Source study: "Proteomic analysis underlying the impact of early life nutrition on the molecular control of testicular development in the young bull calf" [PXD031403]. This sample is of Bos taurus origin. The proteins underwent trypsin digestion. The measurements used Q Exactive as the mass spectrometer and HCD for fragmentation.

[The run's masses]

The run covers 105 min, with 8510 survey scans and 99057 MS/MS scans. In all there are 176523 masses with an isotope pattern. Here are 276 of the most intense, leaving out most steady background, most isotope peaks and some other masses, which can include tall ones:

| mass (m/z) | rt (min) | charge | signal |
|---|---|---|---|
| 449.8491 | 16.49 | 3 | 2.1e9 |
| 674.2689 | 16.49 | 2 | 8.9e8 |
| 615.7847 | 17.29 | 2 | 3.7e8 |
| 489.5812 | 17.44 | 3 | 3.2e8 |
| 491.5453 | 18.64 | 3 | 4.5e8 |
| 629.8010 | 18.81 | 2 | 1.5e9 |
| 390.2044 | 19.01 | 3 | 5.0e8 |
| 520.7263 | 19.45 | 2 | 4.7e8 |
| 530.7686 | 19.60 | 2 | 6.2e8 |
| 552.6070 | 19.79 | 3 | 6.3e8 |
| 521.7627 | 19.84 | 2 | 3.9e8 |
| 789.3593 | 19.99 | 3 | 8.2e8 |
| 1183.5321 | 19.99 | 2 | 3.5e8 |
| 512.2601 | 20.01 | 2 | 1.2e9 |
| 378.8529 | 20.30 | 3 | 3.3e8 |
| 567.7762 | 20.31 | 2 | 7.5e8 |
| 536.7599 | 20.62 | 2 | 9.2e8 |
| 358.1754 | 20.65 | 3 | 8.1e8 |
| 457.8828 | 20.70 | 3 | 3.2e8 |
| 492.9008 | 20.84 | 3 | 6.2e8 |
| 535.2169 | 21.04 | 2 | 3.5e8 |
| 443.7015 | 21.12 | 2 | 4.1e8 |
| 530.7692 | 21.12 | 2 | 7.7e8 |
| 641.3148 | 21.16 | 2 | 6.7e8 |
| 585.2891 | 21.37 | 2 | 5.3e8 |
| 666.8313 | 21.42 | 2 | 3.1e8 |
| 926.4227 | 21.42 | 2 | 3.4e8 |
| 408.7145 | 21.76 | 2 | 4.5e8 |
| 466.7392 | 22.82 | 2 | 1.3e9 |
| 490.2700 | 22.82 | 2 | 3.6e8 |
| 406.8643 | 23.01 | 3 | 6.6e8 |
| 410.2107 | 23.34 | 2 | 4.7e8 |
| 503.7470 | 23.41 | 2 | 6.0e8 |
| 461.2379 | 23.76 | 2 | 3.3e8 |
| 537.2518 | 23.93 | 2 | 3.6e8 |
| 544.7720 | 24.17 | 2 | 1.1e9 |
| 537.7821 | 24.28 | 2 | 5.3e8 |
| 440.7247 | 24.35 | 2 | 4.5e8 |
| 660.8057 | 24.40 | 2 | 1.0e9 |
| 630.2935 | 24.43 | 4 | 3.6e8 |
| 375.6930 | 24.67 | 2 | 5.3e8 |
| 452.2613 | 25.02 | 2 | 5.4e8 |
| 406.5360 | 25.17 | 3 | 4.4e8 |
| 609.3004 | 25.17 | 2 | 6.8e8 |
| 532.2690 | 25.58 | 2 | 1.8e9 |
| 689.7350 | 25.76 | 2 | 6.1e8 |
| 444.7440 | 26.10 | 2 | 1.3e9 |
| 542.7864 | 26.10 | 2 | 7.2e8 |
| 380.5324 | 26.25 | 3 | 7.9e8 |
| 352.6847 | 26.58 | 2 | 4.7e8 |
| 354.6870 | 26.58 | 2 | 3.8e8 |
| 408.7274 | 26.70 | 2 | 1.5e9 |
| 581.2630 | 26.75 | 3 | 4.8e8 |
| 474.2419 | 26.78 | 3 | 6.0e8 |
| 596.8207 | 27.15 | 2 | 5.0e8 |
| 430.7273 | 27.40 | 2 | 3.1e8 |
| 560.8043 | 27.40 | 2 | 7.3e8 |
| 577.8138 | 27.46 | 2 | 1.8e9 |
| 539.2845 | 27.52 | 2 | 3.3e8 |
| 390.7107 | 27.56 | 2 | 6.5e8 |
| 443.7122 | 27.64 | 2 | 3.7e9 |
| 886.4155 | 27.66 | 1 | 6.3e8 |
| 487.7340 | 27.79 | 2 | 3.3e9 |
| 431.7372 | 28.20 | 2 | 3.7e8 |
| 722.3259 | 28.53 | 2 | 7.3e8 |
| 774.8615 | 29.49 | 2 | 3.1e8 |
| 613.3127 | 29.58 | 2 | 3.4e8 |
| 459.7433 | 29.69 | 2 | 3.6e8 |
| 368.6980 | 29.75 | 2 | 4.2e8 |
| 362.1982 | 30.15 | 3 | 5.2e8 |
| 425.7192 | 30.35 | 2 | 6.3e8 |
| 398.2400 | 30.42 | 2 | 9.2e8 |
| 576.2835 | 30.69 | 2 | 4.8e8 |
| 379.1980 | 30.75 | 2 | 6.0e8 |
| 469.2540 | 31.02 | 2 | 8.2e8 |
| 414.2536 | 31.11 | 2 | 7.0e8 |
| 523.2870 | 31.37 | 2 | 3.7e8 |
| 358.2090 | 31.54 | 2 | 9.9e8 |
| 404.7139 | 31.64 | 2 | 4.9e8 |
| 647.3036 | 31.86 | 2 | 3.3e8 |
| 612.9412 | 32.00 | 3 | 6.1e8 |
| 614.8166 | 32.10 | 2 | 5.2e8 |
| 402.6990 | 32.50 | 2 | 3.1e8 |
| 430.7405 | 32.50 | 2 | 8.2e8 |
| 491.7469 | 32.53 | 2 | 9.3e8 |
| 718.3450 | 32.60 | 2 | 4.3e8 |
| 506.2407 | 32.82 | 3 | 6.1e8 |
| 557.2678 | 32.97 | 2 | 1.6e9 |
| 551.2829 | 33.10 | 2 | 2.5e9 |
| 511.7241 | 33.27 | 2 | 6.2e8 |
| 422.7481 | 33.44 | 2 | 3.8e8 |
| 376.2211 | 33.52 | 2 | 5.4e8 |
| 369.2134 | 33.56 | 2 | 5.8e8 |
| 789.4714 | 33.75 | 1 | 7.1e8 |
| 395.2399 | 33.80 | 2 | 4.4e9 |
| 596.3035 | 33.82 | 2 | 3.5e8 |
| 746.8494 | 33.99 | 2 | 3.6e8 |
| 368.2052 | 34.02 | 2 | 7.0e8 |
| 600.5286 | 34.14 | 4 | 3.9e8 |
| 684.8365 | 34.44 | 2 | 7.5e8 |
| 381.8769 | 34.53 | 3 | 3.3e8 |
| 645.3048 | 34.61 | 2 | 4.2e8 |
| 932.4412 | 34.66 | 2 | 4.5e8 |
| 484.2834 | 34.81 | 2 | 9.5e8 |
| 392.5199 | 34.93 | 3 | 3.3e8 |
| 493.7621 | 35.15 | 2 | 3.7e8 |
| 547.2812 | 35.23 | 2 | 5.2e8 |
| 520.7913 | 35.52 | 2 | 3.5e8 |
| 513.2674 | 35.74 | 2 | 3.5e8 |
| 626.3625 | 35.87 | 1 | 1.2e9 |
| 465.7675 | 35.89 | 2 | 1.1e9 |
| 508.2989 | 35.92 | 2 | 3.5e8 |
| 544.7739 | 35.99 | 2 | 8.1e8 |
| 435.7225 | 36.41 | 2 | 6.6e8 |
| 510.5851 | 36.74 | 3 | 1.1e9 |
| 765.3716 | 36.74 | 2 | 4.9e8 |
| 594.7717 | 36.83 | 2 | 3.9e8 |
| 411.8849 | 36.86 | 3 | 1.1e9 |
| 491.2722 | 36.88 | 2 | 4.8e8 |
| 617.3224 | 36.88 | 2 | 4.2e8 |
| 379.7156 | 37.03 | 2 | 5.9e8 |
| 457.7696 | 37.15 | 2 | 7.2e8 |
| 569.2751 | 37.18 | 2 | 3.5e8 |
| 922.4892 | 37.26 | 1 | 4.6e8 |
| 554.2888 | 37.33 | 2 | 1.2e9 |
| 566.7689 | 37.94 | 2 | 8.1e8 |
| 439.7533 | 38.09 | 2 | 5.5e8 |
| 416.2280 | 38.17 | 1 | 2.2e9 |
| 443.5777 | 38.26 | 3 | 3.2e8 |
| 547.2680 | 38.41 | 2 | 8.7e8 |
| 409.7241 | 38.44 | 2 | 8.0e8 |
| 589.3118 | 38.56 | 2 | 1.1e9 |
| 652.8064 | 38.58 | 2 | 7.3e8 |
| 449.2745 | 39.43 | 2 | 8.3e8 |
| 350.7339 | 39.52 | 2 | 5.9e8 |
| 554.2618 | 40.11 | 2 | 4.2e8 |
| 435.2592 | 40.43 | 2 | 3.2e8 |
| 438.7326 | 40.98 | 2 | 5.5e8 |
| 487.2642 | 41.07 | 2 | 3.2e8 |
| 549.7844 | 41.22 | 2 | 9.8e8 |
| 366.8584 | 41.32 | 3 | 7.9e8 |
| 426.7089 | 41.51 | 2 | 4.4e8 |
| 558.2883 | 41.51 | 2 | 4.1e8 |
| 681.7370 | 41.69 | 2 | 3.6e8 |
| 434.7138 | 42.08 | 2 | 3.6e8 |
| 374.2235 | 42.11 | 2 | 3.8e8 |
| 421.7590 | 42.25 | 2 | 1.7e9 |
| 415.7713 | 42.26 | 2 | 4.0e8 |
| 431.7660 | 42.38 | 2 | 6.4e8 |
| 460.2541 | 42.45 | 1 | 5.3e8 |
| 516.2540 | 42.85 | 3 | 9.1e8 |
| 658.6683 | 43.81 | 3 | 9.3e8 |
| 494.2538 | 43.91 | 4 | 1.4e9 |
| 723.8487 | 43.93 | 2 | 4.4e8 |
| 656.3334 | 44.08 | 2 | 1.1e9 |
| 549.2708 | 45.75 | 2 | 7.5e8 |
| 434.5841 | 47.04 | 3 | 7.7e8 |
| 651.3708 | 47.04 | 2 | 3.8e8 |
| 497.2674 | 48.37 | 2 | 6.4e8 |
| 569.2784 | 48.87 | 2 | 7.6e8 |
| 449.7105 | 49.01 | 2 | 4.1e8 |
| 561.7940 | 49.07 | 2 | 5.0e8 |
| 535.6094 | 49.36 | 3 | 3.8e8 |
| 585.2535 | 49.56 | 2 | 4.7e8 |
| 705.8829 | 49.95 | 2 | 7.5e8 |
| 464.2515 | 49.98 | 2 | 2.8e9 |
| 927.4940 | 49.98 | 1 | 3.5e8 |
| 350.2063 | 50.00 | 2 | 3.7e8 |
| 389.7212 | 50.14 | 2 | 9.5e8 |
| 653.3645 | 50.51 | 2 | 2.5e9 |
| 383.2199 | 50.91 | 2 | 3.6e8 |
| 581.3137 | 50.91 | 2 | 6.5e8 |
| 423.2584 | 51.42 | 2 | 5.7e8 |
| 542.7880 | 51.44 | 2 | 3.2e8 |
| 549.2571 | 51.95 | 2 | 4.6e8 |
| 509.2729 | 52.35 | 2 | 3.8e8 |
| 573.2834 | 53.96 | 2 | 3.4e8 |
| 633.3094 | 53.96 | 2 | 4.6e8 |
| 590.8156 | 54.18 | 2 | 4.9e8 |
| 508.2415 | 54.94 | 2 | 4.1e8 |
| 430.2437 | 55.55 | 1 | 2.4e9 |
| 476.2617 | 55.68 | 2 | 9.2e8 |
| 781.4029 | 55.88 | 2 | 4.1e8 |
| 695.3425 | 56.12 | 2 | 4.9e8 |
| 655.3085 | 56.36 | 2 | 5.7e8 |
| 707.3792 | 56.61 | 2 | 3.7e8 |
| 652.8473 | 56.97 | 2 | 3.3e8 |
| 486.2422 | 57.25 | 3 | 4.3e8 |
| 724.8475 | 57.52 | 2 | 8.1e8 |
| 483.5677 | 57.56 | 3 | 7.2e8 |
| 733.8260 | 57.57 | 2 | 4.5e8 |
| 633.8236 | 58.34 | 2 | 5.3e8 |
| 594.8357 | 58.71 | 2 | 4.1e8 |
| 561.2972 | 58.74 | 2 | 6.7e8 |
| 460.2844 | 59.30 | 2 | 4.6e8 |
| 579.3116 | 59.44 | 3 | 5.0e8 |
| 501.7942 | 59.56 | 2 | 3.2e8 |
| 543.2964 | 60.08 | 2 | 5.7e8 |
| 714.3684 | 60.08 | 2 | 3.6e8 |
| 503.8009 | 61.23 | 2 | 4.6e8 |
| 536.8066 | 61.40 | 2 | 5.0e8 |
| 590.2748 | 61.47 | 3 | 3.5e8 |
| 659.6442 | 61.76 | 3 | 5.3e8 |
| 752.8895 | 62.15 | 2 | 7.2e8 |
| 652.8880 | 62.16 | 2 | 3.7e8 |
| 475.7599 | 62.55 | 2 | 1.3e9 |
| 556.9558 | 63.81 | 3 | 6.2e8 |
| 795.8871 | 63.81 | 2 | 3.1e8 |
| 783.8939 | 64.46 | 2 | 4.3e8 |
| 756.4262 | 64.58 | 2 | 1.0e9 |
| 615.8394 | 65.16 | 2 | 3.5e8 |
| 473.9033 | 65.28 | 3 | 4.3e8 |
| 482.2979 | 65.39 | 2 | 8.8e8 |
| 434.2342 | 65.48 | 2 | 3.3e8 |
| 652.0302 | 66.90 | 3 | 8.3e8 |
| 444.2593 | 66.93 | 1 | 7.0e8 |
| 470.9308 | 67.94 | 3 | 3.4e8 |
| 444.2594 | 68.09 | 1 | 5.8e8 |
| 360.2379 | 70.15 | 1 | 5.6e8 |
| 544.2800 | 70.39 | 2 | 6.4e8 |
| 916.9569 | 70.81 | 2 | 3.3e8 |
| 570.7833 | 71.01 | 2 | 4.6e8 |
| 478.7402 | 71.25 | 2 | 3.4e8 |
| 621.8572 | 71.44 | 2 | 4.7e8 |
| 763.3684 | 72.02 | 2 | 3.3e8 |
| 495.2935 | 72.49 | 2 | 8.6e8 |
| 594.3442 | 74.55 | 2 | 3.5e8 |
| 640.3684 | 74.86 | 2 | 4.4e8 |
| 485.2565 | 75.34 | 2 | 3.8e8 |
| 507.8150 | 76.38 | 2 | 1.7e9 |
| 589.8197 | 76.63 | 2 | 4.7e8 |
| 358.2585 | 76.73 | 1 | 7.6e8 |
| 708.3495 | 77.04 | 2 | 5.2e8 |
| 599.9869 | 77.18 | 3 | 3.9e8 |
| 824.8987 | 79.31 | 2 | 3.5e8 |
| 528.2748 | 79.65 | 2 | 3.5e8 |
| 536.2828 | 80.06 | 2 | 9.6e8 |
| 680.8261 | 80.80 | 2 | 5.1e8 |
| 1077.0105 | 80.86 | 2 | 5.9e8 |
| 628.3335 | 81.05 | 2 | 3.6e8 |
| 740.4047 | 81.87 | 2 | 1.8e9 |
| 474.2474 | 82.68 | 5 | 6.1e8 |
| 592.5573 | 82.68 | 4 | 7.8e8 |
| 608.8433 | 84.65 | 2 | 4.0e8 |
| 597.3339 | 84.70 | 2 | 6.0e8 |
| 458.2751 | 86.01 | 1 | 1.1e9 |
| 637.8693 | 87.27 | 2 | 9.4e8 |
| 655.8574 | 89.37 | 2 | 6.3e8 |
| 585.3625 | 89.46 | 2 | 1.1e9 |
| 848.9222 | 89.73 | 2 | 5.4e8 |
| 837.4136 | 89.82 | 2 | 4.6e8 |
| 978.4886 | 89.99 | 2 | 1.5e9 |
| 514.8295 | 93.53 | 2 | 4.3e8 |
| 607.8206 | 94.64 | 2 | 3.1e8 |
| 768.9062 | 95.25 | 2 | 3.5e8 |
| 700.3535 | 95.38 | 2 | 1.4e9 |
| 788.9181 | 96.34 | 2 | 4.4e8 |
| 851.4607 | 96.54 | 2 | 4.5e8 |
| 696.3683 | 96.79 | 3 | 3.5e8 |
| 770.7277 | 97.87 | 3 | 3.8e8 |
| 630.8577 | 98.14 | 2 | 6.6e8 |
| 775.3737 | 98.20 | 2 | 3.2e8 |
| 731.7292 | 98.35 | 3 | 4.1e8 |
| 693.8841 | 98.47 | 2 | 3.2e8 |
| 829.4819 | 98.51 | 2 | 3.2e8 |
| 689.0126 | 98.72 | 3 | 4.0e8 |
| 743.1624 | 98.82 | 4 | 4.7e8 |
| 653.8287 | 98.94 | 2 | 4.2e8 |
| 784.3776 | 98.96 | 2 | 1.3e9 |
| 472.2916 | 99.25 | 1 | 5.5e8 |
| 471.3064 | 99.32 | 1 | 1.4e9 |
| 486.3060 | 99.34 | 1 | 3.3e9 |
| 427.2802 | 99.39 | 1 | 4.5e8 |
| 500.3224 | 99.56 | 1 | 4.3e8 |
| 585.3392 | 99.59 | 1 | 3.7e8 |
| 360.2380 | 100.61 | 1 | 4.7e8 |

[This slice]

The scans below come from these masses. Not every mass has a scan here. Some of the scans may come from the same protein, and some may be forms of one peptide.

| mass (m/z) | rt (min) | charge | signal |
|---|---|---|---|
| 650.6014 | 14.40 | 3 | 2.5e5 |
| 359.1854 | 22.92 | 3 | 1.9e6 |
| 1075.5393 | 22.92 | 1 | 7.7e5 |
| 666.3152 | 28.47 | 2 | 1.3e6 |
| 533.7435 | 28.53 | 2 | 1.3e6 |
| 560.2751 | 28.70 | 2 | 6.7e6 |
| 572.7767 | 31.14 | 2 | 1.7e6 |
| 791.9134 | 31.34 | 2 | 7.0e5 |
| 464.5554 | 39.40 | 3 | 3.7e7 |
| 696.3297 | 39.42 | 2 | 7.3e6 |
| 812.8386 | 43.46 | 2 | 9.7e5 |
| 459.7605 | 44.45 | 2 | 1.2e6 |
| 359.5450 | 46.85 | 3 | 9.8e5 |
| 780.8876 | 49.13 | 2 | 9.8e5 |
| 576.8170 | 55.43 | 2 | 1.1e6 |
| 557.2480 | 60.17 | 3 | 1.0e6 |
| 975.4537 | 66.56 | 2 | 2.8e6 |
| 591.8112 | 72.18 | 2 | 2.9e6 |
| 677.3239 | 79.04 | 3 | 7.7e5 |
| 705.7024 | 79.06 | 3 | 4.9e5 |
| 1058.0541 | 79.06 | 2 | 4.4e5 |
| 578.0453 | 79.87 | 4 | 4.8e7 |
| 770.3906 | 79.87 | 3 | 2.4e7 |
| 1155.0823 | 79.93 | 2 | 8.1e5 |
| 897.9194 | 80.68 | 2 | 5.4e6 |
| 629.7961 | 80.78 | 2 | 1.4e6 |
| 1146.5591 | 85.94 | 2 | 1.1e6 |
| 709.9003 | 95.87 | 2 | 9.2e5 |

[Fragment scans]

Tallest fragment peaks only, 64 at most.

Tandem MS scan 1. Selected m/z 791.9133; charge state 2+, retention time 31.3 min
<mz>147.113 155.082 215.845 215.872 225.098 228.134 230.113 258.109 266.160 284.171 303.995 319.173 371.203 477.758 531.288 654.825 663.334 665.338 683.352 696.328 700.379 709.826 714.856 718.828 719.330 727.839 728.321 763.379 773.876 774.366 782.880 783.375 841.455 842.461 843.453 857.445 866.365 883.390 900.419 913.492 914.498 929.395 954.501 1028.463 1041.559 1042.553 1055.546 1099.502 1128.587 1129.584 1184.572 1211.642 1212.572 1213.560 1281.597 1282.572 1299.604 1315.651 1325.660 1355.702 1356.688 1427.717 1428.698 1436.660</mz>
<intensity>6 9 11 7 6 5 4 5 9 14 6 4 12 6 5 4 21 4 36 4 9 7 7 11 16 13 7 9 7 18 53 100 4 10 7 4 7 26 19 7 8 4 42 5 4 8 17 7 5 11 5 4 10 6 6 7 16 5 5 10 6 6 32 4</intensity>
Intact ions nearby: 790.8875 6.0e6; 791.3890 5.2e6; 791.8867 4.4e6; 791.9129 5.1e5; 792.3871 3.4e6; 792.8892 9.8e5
Peak annotations: 531.288 y5, 857.445 y8 +PQT, 954.501 y9 +P, 477.758 y9^2, 1055.546 y10 +T, 1211.642 y12 +GV, 1355.702 y14 +GS, 228.134 b2 +VQ
What it could be:
1. VQGSGVTPPQTPTGTR - probable, 90%
Source protein: Pyridoxal-dependent decarboxylase domain-containing protein 1 (PDXDC1, A7MBC2)

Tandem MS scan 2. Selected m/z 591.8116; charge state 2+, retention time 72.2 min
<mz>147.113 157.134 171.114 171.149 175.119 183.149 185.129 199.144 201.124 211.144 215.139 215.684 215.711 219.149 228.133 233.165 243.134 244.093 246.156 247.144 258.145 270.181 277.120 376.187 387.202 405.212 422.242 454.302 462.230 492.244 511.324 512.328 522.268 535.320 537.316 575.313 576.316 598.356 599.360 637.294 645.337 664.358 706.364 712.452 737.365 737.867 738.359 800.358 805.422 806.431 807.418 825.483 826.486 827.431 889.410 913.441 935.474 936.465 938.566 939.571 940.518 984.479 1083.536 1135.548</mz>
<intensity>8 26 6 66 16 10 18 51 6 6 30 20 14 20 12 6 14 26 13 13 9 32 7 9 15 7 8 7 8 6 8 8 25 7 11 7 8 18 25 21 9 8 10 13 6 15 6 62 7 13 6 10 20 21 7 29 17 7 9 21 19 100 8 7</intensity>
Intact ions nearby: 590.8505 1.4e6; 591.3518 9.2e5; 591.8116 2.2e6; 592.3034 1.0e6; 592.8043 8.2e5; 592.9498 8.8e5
Peak annotations: 175.119 y1 +R, 246.156 y2 +A, 522.268 y4 +FE, 637.294 y5 +D, 800.358 y6 +Y, 913.441 y7 +L, 984.479 y8 +A, 199.144 b2 +VV, 270.181 b3 +A, 171.149 a2, 157.134 AL-CO internal, 171.114 VA internal, 185.129 AL internal, 277.120 FE internal
What it could be:
1. VVALYDFEAR - secure, 99%
Source protein: Spectrin alpha chain, erythrocytic 1 (SPTA1, A0A9E7V607)
Another precursor seems to contribute: EILNISGPPLK, charge 2, m/z 590.85; its peaks: 147.113 y1, 243.134 b2, 454.302 y4, 511.324 y5, 598.356 y6, 825.483 y8, 938.566 y9

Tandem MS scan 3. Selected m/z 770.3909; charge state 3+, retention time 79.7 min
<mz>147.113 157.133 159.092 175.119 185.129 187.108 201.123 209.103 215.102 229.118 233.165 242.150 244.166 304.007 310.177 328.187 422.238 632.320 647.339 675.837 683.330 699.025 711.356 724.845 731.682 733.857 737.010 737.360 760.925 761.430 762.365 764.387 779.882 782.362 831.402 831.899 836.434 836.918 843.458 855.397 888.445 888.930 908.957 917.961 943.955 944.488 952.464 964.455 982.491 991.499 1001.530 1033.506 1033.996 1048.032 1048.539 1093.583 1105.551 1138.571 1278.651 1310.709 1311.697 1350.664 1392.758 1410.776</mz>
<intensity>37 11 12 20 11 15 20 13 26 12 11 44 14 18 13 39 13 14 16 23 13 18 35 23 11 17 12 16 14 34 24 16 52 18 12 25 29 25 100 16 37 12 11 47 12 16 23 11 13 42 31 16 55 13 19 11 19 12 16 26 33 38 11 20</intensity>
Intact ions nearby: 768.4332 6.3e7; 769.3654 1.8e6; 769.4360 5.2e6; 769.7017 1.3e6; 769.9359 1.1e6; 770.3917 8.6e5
Peak annotations: 175.119 y1 +R, 647.339 y5, 843.458 y7 +PV, 422.238 y7^2, 1001.530 y9 +GT, 1138.571 y10 +H, 1350.664 y12 +PD, 675.837 y12^2, 711.356 y13^2 +A, 779.882 y14^2 +H, 836.434 y15^2 +L, 917.961 y16^2 +Y, 991.499 y17^2 +F, 1048.032 y18^2 +L, 699.025 y18^3, 1105.551 y19^2 +D, 215.102 b2 +VD, 328.187 b3 +L, 683.330 b12^2, 733.857 b13^2 +T, 908.957 y16-H2O^2, 982.491 y17-H2O^2, 310.177 b3-H2O, 724.845 b13-H2O^2, 187.108 a2, 764.387 precursor-H2O^3, 201.123 DL-CO internal, 209.103 HA internal, 229.118 DL internal, 1048.539 y18^2 13C
What it could be:
1. VDLFYLHAPDHGTPVEETLR - secure, 99%
Source protein: Aldo-keto reductase family 7 member A2 (AKR7A2, A0AAA9S338)

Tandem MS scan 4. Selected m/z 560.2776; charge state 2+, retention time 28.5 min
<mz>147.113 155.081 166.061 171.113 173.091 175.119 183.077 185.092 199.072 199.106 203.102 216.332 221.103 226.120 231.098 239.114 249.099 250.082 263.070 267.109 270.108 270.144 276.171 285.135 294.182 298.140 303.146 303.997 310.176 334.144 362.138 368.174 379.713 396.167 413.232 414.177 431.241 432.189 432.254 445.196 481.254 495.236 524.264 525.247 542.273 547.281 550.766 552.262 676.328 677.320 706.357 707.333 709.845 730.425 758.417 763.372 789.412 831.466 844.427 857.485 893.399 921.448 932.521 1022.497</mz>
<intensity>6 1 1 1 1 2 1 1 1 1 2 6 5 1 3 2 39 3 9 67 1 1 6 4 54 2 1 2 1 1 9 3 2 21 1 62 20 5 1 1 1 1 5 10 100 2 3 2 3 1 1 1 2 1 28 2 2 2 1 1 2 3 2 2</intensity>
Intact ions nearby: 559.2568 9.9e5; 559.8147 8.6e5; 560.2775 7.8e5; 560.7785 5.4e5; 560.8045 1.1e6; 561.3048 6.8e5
Peak annotations: 175.119 y1 +R, 758.417 y8, 379.713 y8^2, 857.485 y9 +V, 263.070 b2 +M[+15.9949]D, 362.138 b3 +V, 199.072 b2-CH4SO, 298.140 b3-CH4SO, 334.144 a3
What it could be:
1. M[+15.9949]DVPSSAAAVR - probable, 90%
Source protein: a variant or close relative of Aldo-keto reductase family 7 member A2 (AKR7A2, A0AAA9S338)

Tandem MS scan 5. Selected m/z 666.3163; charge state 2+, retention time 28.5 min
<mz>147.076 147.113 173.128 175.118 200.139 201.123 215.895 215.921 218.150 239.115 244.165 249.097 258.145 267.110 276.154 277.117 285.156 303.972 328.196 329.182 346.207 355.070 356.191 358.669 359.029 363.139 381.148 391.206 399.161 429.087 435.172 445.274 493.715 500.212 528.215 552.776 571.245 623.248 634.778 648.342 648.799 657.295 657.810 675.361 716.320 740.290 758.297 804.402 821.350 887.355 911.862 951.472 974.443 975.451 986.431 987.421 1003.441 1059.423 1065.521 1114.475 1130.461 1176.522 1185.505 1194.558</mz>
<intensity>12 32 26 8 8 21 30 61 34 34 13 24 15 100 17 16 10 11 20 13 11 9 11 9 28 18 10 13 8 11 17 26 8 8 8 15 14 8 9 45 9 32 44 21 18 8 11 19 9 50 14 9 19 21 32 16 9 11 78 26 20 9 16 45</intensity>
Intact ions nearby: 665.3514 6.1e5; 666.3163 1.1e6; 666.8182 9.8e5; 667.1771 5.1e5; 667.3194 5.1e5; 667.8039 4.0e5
Peak annotations: 147.113 y1 +K, 218.150 y2 +A, 346.207 y3 +Q, 445.274 y4 +V, 675.361 y6 +TE, 804.402 y7 +E, 951.472 y8 +F, 1065.521 y9 +N, 1194.558 y10 +E, 267.110 b2 +HE, 381.148 b3 +N, 528.215 b4 +F, 758.297 b6 +ET, 887.355 b7 +E, 986.431 b8 +V, 493.715 b8^2, 1114.475 b9 +Q, 1185.505 b10 +A, 200.139 y2-H2O, 201.123 y2-NH3, 328.196 y3-H2O, 329.182 y3-NH3, 249.097 b2-H2O, 363.139 b3-H2O, 740.290 b6-H2O, 435.172 b7-H2O^2, 239.115 a2, 657.810 precursor-NH3^2, 277.117 FE internal
What it could be:
1. HENFETEVQAK - secure, 99%
Source protein: Spectrin alpha chain, erythrocytic 1 (SPTA1, A0A9E7V607)

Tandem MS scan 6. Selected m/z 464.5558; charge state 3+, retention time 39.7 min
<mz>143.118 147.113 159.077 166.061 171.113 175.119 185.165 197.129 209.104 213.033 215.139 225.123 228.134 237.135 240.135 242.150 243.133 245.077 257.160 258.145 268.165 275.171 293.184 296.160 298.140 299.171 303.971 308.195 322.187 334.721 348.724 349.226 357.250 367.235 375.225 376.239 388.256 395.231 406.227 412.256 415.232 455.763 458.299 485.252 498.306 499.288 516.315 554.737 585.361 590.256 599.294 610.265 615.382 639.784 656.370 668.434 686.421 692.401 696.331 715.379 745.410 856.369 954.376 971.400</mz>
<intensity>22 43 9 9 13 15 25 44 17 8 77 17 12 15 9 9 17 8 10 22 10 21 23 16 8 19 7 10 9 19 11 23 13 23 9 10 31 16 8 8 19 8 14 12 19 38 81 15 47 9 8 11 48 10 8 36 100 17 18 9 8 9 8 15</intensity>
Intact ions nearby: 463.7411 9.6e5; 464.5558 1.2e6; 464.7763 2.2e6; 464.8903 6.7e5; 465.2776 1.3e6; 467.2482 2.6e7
Peak annotations: 175.119 y1 +R, 322.187 y2 +F, 485.252 y3 +Y, 243.133 y3^2, 599.294 y4 +N, 856.369 y6 +C[+57.0215]P, 971.400 y7 +D, 554.737 y8^2 +H, 590.256 y9^2 +A, 639.784 y10^2 +V, 954.376 y7-NH3, 185.165 a2, 696.331 precursor^2
What it could be:
1. LVAHDC[+57.0215]PNYFR - probable, 90%
Source protein: Aldo-keto reductase family 7 member A2 (AKR7A2, A0AAA9S338)

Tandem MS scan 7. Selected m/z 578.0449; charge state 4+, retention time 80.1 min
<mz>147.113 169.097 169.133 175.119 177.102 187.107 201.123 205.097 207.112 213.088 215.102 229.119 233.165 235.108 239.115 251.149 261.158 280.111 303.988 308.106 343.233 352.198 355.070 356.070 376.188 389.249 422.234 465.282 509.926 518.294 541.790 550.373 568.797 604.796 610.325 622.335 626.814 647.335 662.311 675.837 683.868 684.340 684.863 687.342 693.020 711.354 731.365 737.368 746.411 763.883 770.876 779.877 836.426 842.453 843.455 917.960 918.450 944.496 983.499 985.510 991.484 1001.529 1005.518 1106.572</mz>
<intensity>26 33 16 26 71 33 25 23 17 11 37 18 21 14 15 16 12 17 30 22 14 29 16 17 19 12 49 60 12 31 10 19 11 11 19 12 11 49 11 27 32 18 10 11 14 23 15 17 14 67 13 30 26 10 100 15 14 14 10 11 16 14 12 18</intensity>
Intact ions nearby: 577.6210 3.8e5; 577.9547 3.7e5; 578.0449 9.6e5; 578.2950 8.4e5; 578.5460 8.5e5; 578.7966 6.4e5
Same neutral mass as scan 3, in a different charge state and at about the same time. Recurring here: scan 3's y7^2, y9, y12^2, y13^2, y14^2, y15^2, y16^2 and y17^2.
Peak annotations: 175.119 y1 +R, 389.249 y3 +TL, 518.294 y4 +E, 647.335 y5 +E, 746.411 y6 +V, 843.455 y7 +P, 422.234 y7^2, 944.496 y8 +T, 1001.529 y9 +G, 675.837 y12^2 +PDH, 711.354 y13^2 +A, 779.877 y14^2 +H, 836.426 y15^2 +L, 917.960 y16^2 +Y, 991.484 y17^2 +F, 737.368 y19^3 +DL, 215.102 b2 +VD, 983.499 y9-H2O, 770.876 y14-H2O^2, 187.107 a2, 376.188 DLF internal
What it could be:
1. VDLFYLHAPDHGTPVEETLR - secure, 99%
Source protein: Aldo-keto reductase family 7 member A2 (AKR7A2, A0AAA9S338)

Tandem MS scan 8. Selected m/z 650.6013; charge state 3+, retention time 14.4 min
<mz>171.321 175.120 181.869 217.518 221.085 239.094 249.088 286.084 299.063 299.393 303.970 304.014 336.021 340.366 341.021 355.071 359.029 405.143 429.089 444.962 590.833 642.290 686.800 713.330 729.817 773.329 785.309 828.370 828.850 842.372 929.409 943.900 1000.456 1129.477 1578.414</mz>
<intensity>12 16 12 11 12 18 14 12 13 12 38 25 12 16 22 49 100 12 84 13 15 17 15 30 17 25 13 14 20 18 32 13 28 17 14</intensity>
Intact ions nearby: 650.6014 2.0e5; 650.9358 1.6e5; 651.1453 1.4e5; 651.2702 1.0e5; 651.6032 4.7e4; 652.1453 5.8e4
Peak annotations: 175.120 y1 +R, 642.290 y5, 713.330 y6 +A, 842.372 y7 +E, 929.409 y8 +S, 1000.456 y9 +A, 1129.477 y10 +E, 729.817 y14^2, 773.329 y15^2 +S, 405.143 b3 +M[+15.9949]EQ, 828.370 y16-H2O^2, 828.850 y16-NH3^2, 249.088 a2
What it could be:
1. M[+15.9949]EQSSGGQEASEANSHER - secure, 99%
Source protein: Pyridoxal-dependent decarboxylase domain-containing protein 1 (PDXDC1, A7MBC2)

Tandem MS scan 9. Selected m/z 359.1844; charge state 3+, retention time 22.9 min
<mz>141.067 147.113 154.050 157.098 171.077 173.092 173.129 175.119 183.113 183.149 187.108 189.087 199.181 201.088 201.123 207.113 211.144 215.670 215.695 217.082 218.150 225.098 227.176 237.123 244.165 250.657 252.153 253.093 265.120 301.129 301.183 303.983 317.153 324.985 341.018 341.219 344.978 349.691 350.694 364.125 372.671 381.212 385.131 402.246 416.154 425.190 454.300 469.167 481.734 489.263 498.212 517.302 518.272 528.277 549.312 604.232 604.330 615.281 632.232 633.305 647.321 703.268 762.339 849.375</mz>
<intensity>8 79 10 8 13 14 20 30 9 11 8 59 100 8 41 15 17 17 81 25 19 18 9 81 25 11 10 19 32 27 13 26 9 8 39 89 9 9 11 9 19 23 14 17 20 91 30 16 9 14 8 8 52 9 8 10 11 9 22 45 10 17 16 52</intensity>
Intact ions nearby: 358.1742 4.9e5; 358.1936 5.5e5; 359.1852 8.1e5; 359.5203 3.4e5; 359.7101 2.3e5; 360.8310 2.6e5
Peak annotations: 147.113 y1 +K, 218.150 y2 +A, 381.212 y3 +Y, 518.272 y4 +H, 633.305 y5 +D, 317.153 y5^2, 762.339 y6 +E, 849.375 y7 +S, 425.190 y7^2, 481.734 y8^2 +I, 227.176 b2 +LI, 201.123 y2-NH3, 615.281 y5-H2O, 372.671 y6-H2O^2, 199.181 a2, 416.154 DHY internal, 469.167 SEDH internal
What it could be:
1. LISEDHYAK - secure, 99%
Source protein: Spectrin alpha chain, erythrocytic 1 (SPTA1, A0A9E7V607)

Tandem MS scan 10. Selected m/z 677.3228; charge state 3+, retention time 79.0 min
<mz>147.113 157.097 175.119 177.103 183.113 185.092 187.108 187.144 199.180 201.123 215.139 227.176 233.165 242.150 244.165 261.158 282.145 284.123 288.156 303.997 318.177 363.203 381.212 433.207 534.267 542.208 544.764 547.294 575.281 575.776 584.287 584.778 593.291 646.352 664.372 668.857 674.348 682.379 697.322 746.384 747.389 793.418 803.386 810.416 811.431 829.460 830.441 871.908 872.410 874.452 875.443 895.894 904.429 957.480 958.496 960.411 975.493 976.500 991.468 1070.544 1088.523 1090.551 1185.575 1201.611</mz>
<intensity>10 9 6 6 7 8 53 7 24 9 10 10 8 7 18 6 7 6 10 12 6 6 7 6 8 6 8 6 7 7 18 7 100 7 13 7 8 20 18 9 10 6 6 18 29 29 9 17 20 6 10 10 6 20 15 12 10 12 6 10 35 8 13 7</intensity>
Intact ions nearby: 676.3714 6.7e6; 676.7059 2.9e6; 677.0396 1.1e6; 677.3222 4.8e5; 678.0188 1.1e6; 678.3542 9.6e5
Peak annotations: 147.113 y1 +K, 534.267 y4 +SHY, 697.322 y5 +Y, 810.416 y6 +I, 957.480 y7 +F, 1201.611 y9 +ML, 871.908 y14^2, 288.156 b2 +TK[+58.0055], 872.410 y14^2 13C
What it could be:
1. TK[+58.0055]PADEEMLFIYSHYK - uncertain, 40%
Source protein: Acyl-CoA-binding protein (DBI, P07107), if the peptide is right

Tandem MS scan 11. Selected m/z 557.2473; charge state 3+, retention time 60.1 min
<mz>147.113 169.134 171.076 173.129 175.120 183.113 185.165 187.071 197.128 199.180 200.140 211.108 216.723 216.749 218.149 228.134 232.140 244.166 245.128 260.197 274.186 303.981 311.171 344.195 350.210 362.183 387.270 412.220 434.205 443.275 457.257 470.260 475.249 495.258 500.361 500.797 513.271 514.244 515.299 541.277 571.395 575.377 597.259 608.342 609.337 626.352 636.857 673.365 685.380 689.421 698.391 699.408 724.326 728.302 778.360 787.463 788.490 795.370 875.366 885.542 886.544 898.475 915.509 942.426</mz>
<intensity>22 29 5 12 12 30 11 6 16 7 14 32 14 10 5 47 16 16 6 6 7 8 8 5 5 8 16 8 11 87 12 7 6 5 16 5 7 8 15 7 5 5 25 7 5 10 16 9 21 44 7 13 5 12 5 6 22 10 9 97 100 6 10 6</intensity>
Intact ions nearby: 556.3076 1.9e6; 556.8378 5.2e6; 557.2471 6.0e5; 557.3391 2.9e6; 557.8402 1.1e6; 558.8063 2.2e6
Peak annotations: 175.120 y1 +R, 232.140 y2 +G, 434.205 y4 +SD, 597.259 y5 +Y, 728.302 y6 +M, 875.366 y7 +F, 724.326 b7, 795.370 b8 +A, 942.426 b9 +F
What it could be:
1. GHAELDTAFMYSDGR - probable, 90%
Source protein: Aldo-keto reductase family 7 member A2 (AKR7A2, A0AAA9S338)

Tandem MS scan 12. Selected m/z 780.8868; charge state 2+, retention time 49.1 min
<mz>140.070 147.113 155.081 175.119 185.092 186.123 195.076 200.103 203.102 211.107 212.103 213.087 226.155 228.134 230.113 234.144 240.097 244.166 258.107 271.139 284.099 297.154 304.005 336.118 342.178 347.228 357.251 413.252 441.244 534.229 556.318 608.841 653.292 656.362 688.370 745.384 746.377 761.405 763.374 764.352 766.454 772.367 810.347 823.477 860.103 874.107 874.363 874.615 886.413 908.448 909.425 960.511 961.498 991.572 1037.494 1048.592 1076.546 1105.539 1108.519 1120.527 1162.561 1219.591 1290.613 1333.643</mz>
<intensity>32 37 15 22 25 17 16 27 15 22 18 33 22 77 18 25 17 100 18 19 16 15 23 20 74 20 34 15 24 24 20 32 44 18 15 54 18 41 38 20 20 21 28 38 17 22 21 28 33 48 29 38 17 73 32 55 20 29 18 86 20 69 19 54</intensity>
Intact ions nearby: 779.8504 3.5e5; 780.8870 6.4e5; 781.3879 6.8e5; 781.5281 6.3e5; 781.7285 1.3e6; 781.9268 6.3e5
Peak annotations: 147.113 y1 +K, 234.144 y2 +S, 347.228 y3 +L, 761.405 y7, 960.511 y9 +AQ, 1120.527 y10 +C[+57.0215], 1219.591 y11 +V, 1333.643 y12 +N, 228.134 b2 +VQ, 342.178 b3 +N, 441.244 b4 +V, 211.107 b2-NH3, 413.252 a4, 772.367 precursor-NH3^2
What it could be:
1. VQNVC[+57.0215]AQGEDILSK - secure, 99%
Source protein: Spectrin alpha chain, erythrocytic 1 (SPTA1, A0A9E7V607)
Another precursor seems to contribute: GETGPAGPAGPIGPVGAR, charge 2, m/z 780.91; its peaks: 175.119 y1, 556.318 y6, 766.454 y8, 823.477 y9, 991.572 y11, 1048.592 y12

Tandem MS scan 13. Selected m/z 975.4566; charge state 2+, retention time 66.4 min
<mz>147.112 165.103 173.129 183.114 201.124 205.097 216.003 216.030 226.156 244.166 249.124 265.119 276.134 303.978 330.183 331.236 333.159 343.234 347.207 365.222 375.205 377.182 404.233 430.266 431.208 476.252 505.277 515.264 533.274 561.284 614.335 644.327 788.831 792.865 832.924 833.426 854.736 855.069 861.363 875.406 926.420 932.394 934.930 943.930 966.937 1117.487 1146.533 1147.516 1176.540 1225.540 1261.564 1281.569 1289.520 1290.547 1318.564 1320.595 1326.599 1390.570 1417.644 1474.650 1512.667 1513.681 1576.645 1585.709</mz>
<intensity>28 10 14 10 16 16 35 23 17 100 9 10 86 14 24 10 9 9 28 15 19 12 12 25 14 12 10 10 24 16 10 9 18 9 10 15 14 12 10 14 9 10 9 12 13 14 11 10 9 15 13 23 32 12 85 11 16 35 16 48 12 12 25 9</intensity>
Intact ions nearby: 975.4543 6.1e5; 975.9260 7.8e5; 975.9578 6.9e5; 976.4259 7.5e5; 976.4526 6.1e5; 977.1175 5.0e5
Peak annotations: 147.112 y1 +K, 244.166 y2 +P, 343.234 y3 +V, 430.266 y4 +S, 1146.533 y10, 1261.564 y11 +D, 1318.564 y12 +G, 1417.644 y13 +V, 1474.650 y14 +G, 875.406 y16^2 +FQ, 201.124 b2 +VT, 476.252 b4 +FQ, 533.274 b5 +G, 226.156 y2-H2O, 1585.709 y15-NH3, 792.865 y15-H2O^2, 183.114 b2-H2O, 330.183 b3-H2O, 515.264 b5-H2O, 614.335 b6-H2O, 173.129 a2, 505.277 a5, 966.937 precursor-NH3^2, 249.124 TF internal, 333.159 FQG internal, 377.182 TFQ internal
What it could be:
1. VTFQGVGDDDEDEISVPK - secure, 99%
Source protein: CD2 antigen cytoplasmic tail-binding protein 2 (CD2BP2, A0AAA9T3B8)
Another precursor seems to contribute: FGAVWTGDNAAEWDHM[+15.9949]K, charge 2, m/z 975.93; its peaks: 205.097 b2, 276.134 b3, 375.205 b4, 431.208 y3, 561.284 b5, 861.363 y6, 932.394 y7, 1289.520 y11, 1390.570 y12, 1576.645 y13

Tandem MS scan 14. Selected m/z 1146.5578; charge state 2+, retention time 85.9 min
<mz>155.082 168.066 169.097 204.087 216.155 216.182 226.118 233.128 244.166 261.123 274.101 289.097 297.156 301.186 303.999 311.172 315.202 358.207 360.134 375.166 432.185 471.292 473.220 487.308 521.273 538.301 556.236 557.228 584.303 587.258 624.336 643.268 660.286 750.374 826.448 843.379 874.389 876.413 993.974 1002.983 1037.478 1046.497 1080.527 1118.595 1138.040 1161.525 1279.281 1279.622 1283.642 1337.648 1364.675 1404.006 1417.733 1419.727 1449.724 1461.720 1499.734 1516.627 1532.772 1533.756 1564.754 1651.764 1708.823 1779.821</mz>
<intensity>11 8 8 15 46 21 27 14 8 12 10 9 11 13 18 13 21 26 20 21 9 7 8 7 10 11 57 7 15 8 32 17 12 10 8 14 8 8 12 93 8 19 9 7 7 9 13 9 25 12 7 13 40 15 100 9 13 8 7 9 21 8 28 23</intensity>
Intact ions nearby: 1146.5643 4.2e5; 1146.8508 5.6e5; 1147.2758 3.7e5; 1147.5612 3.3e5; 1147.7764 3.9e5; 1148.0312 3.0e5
Peak annotations: 1417.733 y13, 1532.772 y14 +D, 289.097 b2 +C[+57.0215]Q, 360.134 b3 +A, 473.220 b4 +L, 587.258 b5 +N, 874.389 b8 +TAD
What it could be:
1. C[+57.0215]QALNTADPGSDLFSVQALQR selected as M+1 - favoured, 70%
Source protein: Spectrin alpha chain, erythrocytic 1 (SPTA1, A0A9E7V607), if the peptide is right

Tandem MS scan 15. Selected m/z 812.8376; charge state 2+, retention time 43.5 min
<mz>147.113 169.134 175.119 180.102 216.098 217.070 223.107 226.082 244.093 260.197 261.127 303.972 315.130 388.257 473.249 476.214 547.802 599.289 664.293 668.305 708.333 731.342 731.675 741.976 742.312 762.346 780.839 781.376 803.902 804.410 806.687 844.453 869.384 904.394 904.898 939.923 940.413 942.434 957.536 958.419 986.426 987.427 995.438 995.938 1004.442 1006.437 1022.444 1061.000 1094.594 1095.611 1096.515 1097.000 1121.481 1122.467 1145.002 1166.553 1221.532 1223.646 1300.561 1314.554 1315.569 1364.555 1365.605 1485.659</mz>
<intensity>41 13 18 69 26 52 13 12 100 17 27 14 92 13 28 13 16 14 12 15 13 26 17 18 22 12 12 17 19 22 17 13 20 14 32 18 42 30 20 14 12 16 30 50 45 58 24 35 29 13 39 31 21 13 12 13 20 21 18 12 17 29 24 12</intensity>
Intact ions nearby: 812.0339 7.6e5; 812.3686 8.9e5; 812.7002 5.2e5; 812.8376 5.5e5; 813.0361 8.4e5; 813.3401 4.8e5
Peak annotations: 147.113 y1 +K, 599.289 y5, 762.346 y6 +Y, 1006.437 y8 +PM[+15.9949], 1121.481 y9 +D, 1364.555 y11 +NE, 261.127 b2 +LM[+15.9949], 1300.561 y11-CH4SO, 780.839 precursor-CH4SO^2
What it could be:
1. LM[+15.9949]NEDPM[+15.9949]YSMYAK - probable, 90%
Source protein: Signal transducing adaptor molecule (STAM, A0AAA9SD62)
Another precursor seems to contribute: SSQVEHLQQEAGALK, charge 2, m/z 812.92; its peaks: 260.197 y2, 388.257 y4, 668.305 b6, 844.453 y8, 957.536 y9, 1094.594 y10, 1166.553 b10, 1223.646 y11

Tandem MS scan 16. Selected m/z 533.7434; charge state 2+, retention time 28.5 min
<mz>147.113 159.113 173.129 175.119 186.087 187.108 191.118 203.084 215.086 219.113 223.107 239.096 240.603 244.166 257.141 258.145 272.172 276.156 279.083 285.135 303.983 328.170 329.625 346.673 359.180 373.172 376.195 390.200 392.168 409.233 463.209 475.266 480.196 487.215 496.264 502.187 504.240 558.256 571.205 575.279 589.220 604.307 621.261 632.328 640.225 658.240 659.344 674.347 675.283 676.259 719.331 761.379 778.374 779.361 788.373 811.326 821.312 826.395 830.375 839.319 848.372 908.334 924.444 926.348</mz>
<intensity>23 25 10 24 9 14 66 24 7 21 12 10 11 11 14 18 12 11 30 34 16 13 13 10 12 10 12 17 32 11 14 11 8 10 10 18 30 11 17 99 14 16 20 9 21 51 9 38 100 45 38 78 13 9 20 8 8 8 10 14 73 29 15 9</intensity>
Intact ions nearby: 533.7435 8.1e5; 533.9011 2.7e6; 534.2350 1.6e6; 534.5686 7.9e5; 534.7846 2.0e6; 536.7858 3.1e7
Peak annotations: 175.119 y1 +R, 376.195 y3 +NS, 475.266 y4 +V, 604.307 y5 +E, 719.331 y6 +D, 848.372 y7 +E, 219.113 b2 +AF, 830.375 y7-H2O, 191.118 a2
What it could be:
1. AFEDEVNSR - secure, 99%
Source protein: Spectrin alpha chain, erythrocytic 1 (SPTA1, A0A9E7V607)
Another precursor seems to contribute: HFGC[+57.0215]SSYSVANNEK, charge 3, m/z 533.90; its peaks: 147.113 y1, 276.156 y2, 285.135 b2, 390.200 y3, 502.187 b4, 504.240 y4, 575.279 y5, 589.220 b5, 674.347 y6, 761.379 y7, 839.319 b7, 924.444 y8, 926.348 b8

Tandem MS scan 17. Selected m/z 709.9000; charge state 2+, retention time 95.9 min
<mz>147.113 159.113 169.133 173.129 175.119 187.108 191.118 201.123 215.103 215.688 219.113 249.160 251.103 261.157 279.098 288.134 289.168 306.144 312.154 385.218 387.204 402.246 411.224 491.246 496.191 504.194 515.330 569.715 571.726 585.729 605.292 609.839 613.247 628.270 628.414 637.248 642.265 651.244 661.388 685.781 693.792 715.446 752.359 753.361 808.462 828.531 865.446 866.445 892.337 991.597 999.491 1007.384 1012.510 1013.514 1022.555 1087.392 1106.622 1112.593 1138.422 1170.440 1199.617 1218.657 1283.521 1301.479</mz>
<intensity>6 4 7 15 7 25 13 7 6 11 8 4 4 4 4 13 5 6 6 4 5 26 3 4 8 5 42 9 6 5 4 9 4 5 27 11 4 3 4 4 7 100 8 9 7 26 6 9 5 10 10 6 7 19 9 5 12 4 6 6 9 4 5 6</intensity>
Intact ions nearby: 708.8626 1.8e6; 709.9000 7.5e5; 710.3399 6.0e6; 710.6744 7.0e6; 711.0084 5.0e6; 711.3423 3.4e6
Peak annotations: 147.113 y1 +K, 661.388 y7, 808.462 y8 +F, 1022.555 y10 +DV, 1218.657 y12 +PV, 609.839 y12^2, 201.123 b2 +SL, 173.129 a2
What it could be:
1. SLPVDVFAGVSLSK - probable, 90%
Source protein: SLIT and NTRK like family member 1 (SLITRK1, F1MJJ9)
Another precursor seems to contribute: AFSVFLFNTENK, charge 2, m/z 708.86; its peaks: 219.113 b2, 261.157 y2, 306.144 b3, 491.246 y4, 605.292 y5, 752.359 y6, 865.446 y7, 1012.510 y8

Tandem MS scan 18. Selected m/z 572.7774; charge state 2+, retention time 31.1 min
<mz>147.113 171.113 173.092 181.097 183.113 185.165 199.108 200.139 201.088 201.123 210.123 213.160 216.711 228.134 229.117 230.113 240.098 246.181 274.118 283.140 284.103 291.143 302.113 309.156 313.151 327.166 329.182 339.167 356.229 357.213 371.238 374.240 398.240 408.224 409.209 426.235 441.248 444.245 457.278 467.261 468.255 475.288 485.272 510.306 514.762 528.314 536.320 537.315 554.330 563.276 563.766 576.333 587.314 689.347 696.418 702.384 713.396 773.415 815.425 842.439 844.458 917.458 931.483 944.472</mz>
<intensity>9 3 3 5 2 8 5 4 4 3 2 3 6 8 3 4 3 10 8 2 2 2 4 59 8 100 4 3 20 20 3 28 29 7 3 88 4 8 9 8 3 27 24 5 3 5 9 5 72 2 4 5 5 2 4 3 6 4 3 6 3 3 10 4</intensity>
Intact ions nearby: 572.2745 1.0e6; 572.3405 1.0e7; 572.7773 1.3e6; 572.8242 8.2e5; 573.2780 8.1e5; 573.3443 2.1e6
Peak annotations: 371.238 y3 +PVR, 587.314 y5 +SE, 815.425 y7 +DL, 408.224 y7^2, 944.472 y8 +E, 201.088 b2 +AE, 173.092 a2, 563.766 precursor-H2O^2
What it could be:
1. AEEDLSEPVR - uncertain, 55%
Source protein: Spectrin alpha chain, erythrocytic 1 (SPTA1, A0A9E7V607), if the peptide is right

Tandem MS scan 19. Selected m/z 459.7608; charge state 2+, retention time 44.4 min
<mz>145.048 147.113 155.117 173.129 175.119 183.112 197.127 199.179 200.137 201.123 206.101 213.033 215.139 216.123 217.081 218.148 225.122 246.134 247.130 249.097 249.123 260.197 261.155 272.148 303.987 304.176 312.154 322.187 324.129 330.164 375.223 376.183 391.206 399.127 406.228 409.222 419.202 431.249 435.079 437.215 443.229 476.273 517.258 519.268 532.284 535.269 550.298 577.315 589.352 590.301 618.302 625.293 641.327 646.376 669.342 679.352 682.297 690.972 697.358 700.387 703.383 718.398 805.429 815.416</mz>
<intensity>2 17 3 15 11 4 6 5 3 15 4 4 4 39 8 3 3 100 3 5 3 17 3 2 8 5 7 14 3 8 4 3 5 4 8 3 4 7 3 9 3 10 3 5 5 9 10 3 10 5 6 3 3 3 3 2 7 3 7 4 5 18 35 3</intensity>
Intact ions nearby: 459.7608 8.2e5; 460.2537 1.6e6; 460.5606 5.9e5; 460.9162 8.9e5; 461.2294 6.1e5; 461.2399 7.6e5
Peak annotations: 147.113 y1 +K, 260.197 y2 +L, 375.223 y3 +D, 476.273 y4 +T, 589.352 y5 +I, 718.398 y6 +E, 805.429 y7 +S, 201.123 b2 +LS, 330.164 b3 +E, 700.387 y6-H2O, 183.112 b2-H2O, 312.154 b3-H2O, 173.129 a2
What it could be:
1. LSEITDLK - secure, 99%
Source protein: Spectrin alpha chain, erythrocytic 1 (SPTA1, A0A9E7V607)
Another precursor seems to contribute: EHGLIFM[+15.9949]ETSAK, charge 3, m/z 460.23; its peaks: 218.148 y2, 324.129 b3, 406.228 y4, 437.215 b4, 535.269 y5, 550.298 b5

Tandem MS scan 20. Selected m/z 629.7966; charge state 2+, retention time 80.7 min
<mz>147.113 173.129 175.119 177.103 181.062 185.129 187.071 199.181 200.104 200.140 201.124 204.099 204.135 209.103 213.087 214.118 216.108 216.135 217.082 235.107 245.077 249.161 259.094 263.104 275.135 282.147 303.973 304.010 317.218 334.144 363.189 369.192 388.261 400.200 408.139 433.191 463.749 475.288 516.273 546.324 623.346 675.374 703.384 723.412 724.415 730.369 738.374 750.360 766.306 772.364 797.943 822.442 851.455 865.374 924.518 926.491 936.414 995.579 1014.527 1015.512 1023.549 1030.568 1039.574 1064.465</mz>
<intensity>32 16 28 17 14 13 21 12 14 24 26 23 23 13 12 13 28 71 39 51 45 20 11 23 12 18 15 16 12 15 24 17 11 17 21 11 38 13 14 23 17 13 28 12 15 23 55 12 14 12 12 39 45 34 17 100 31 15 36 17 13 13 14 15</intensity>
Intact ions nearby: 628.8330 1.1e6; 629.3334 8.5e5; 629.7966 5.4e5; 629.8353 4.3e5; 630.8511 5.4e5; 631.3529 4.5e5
Peak annotations: 147.113 y1 +K, 363.189 y3 +TD, 623.346 y5 +FL, 738.374 y6 +D, 851.455 y7 +I, 1014.527 y8 +Y, 245.077 b2 +DE, 408.139 b3 +Y, 217.082 a2
What it could be:
1. DEYIDFLTDK - secure, 99%
Source protein: Spectrin alpha chain, erythrocytic 1 (SPTA1, A0A9E7V607)

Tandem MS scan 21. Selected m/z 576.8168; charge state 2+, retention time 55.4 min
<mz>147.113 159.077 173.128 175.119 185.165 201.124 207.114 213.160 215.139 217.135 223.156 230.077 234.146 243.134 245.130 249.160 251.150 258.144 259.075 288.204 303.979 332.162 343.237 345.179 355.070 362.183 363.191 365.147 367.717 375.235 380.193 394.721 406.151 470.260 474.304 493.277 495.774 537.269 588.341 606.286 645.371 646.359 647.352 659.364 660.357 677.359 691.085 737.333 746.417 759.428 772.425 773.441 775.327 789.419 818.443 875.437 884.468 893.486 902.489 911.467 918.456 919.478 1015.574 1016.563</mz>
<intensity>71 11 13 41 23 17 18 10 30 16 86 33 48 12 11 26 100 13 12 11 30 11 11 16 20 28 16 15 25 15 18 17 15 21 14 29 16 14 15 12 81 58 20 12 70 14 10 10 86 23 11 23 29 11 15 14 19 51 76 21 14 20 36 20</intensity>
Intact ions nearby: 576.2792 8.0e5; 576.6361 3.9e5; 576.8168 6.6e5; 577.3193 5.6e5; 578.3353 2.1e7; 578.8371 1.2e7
Peak annotations: 147.113 y1 +K, 234.146 y2 +S, 363.191 y3 +E, 660.357 y6 +PSI, 773.441 y7 +L, 902.489 y8 +E, 1015.574 y9 +L, 251.150 b2 +HL, 380.193 b3 +E, 493.277 b4 +L, 677.359 b6 +PS, 919.478 b8 +IE, 345.179 y3-H2O, 884.468 y8-H2O, 362.183 b3-H2O, 772.425 b7-H2O, 223.156 a2, 173.128 SI-CO internal, 201.124 SI internal, 215.139 LE-CO internal, 243.134 LE internal
What it could be:
1. HLELPSIESK - secure, 99%
Source protein: Spectrin alpha chain, erythrocytic 1 (SPTA1, A0A9E7V607)

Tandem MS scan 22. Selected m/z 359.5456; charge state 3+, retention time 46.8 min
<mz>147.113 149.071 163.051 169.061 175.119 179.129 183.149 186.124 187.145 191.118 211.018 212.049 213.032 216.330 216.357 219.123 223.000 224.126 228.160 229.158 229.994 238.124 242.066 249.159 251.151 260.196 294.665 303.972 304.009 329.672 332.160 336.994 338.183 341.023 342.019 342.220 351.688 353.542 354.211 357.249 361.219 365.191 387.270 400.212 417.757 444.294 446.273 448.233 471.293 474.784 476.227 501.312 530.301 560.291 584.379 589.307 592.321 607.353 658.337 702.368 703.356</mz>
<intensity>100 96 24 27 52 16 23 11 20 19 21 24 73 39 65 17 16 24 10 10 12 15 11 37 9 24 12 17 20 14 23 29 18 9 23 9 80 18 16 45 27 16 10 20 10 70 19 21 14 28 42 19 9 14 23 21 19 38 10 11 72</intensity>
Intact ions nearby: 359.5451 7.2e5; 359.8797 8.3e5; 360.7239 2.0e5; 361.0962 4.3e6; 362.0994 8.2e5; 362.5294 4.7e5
Peak annotations: 147.113 y1 +K, 260.196 y2 +L, 357.249 y3 +P, 179.129 y3^2, 471.293 y4 +N, 584.379 y5 +L, 361.219 y6^2 +H, 417.757 y7^2 +L, 446.273 y8^2 +G, 474.784 y9^2 +G, 169.061 b2-NH3, 338.183 b4-H2O, 476.227 b5-NH3, 238.124 b5-H2O^2, 589.307 b6-NH3, 294.665 b6-H2O^2, 702.368 b7-H2O, 703.356 b7-NH3, 351.688 b7-H2O^2, 400.212 b8-H2O^2, 353.542 precursor-H2O^3, 365.191 HLN internal
What it could be:
1. QGGLHLNPLK - secure, 99%
Source protein: Uncharacterized protein C3orf26 homolog (Q2T9Y1)

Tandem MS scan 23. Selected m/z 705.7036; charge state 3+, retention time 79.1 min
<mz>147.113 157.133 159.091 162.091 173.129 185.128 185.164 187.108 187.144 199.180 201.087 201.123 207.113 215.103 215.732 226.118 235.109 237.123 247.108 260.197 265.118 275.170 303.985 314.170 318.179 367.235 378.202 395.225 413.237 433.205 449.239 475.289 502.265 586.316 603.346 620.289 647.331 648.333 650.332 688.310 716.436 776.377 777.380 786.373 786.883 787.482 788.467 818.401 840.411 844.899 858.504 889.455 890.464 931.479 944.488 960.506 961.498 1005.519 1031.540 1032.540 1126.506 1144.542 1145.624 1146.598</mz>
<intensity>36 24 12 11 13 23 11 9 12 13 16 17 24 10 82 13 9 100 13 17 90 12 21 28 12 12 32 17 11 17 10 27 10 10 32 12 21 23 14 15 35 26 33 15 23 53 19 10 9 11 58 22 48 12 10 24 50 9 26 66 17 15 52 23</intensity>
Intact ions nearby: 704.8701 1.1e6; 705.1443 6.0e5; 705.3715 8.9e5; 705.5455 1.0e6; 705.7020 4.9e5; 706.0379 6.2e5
Peak annotations: 147.113 y1 +K, 275.170 y2 +Q, 475.289 y4 +SL, 603.346 y5 +Q, 716.436 y6 +I, 787.482 y7 +A, 858.504 y8 +A, 201.087 b2 +EA, 314.170 b3 +L, 413.237 b4 +V, 586.316 y5-NH3, 395.225 b4-H2O, 1126.506 b12-H2O
What it could be:
1. EALVAQGDSGDTLAAIQSLQK - secure, 99%
Source protein: Spectrin alpha chain, erythrocytic 1 (SPTA1, A0A9E7V607)

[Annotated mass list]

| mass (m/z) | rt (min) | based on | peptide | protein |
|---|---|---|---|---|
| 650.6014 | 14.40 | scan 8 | M[+15.9949]EQSSGGQEASEANSHER | PDXDC1 |
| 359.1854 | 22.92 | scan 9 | LISEDHYAK | SPTA1 |
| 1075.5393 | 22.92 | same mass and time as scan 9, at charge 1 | LISEDHYAK | SPTA1 |
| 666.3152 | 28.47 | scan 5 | HENFETEVQAK | SPTA1 |
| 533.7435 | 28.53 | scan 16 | AFEDEVNSR | SPTA1 |
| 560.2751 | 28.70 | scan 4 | M[+15.9949]DVPSSAAAVR | a variant or close relative of AKR7A2 |
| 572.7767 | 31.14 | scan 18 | AEEDLSEPVR (uncertain) | SPTA1, if the peptide is right |
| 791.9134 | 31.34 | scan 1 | VQGSGVTPPQTPTGTR | PDXDC1 |
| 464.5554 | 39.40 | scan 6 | LVAHDC[+57.0215]PNYFR | AKR7A2 |
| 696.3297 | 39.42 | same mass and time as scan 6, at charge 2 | LVAHDC[+57.0215]PNYFR | AKR7A2 |
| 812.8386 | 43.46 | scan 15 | LM[+15.9949]NEDPM[+15.9949]YSMYAK | STAM |
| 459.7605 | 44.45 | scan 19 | LSEITDLK | SPTA1 |
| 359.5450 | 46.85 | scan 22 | QGGLHLNPLK | Uncharacterized protein C3orf26 homolog (Q2T9Y1) |
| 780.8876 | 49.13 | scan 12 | VQNVC[+57.0215]AQGEDILSK | SPTA1 |
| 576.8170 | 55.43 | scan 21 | HLELPSIESK | SPTA1 |
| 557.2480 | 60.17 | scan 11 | GHAELDTAFMYSDGR | AKR7A2 |
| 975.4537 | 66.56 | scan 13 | VTFQGVGDDDEDEISVPK | CD2BP2 |
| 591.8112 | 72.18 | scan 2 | VVALYDFEAR | SPTA1 |
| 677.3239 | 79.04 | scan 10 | TK[+58.0055]PADEEMLFIYSHYK (only a guess) | DBI, if the peptide is right |
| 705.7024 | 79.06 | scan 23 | EALVAQGDSGDTLAAIQSLQK | SPTA1 |
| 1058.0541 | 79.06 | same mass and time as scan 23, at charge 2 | EALVAQGDSGDTLAAIQSLQK | SPTA1 |
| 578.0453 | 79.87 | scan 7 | VDLFYLHAPDHGTPVEETLR | AKR7A2 |
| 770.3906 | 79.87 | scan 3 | VDLFYLHAPDHGTPVEETLR | AKR7A2 |
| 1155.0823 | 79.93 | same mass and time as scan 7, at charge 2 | VDLFYLHAPDHGTPVEETLR | AKR7A2 |
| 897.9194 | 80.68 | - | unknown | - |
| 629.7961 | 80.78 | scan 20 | DEYIDFLTDK | SPTA1 |
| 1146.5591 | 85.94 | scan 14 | C[+57.0215]QALNTADPGSDLFSVQALQR selected as M+1 (uncertain) | SPTA1, if the peptide is right |
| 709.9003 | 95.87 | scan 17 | SLPVDVFAGVSLSK | SLITRK1 |

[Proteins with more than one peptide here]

- Scans 1 and 8: 2 peptides of Pyridoxal-dependent decarboxylase domain-containing protein 1 (PDXDC1, A7MBC2). These scans cover residues 682-697 and 733-750 of its 787 residues.
- Scans 2, 5, 9, 12, 16, 19, 20, 21 and 23: 9 peptides of Spectrin alpha chain, erythrocytic 1 (SPTA1, A0A9E7V607). These scans cover residues 85-95, 220-229, 973-982, 1451-1459, 1534-1542, 1830-1850, 1866-1879, 1974-1981 and 2326-2335 of its 2408 residues. Scans 14 and 18 may belong here too.
- Scans 3, 4, 6, 7 and 11: 4 peptides of Aldo-keto reductase family 7 member A2 (AKR7A2, A0AAA9S338) or of its close relatives.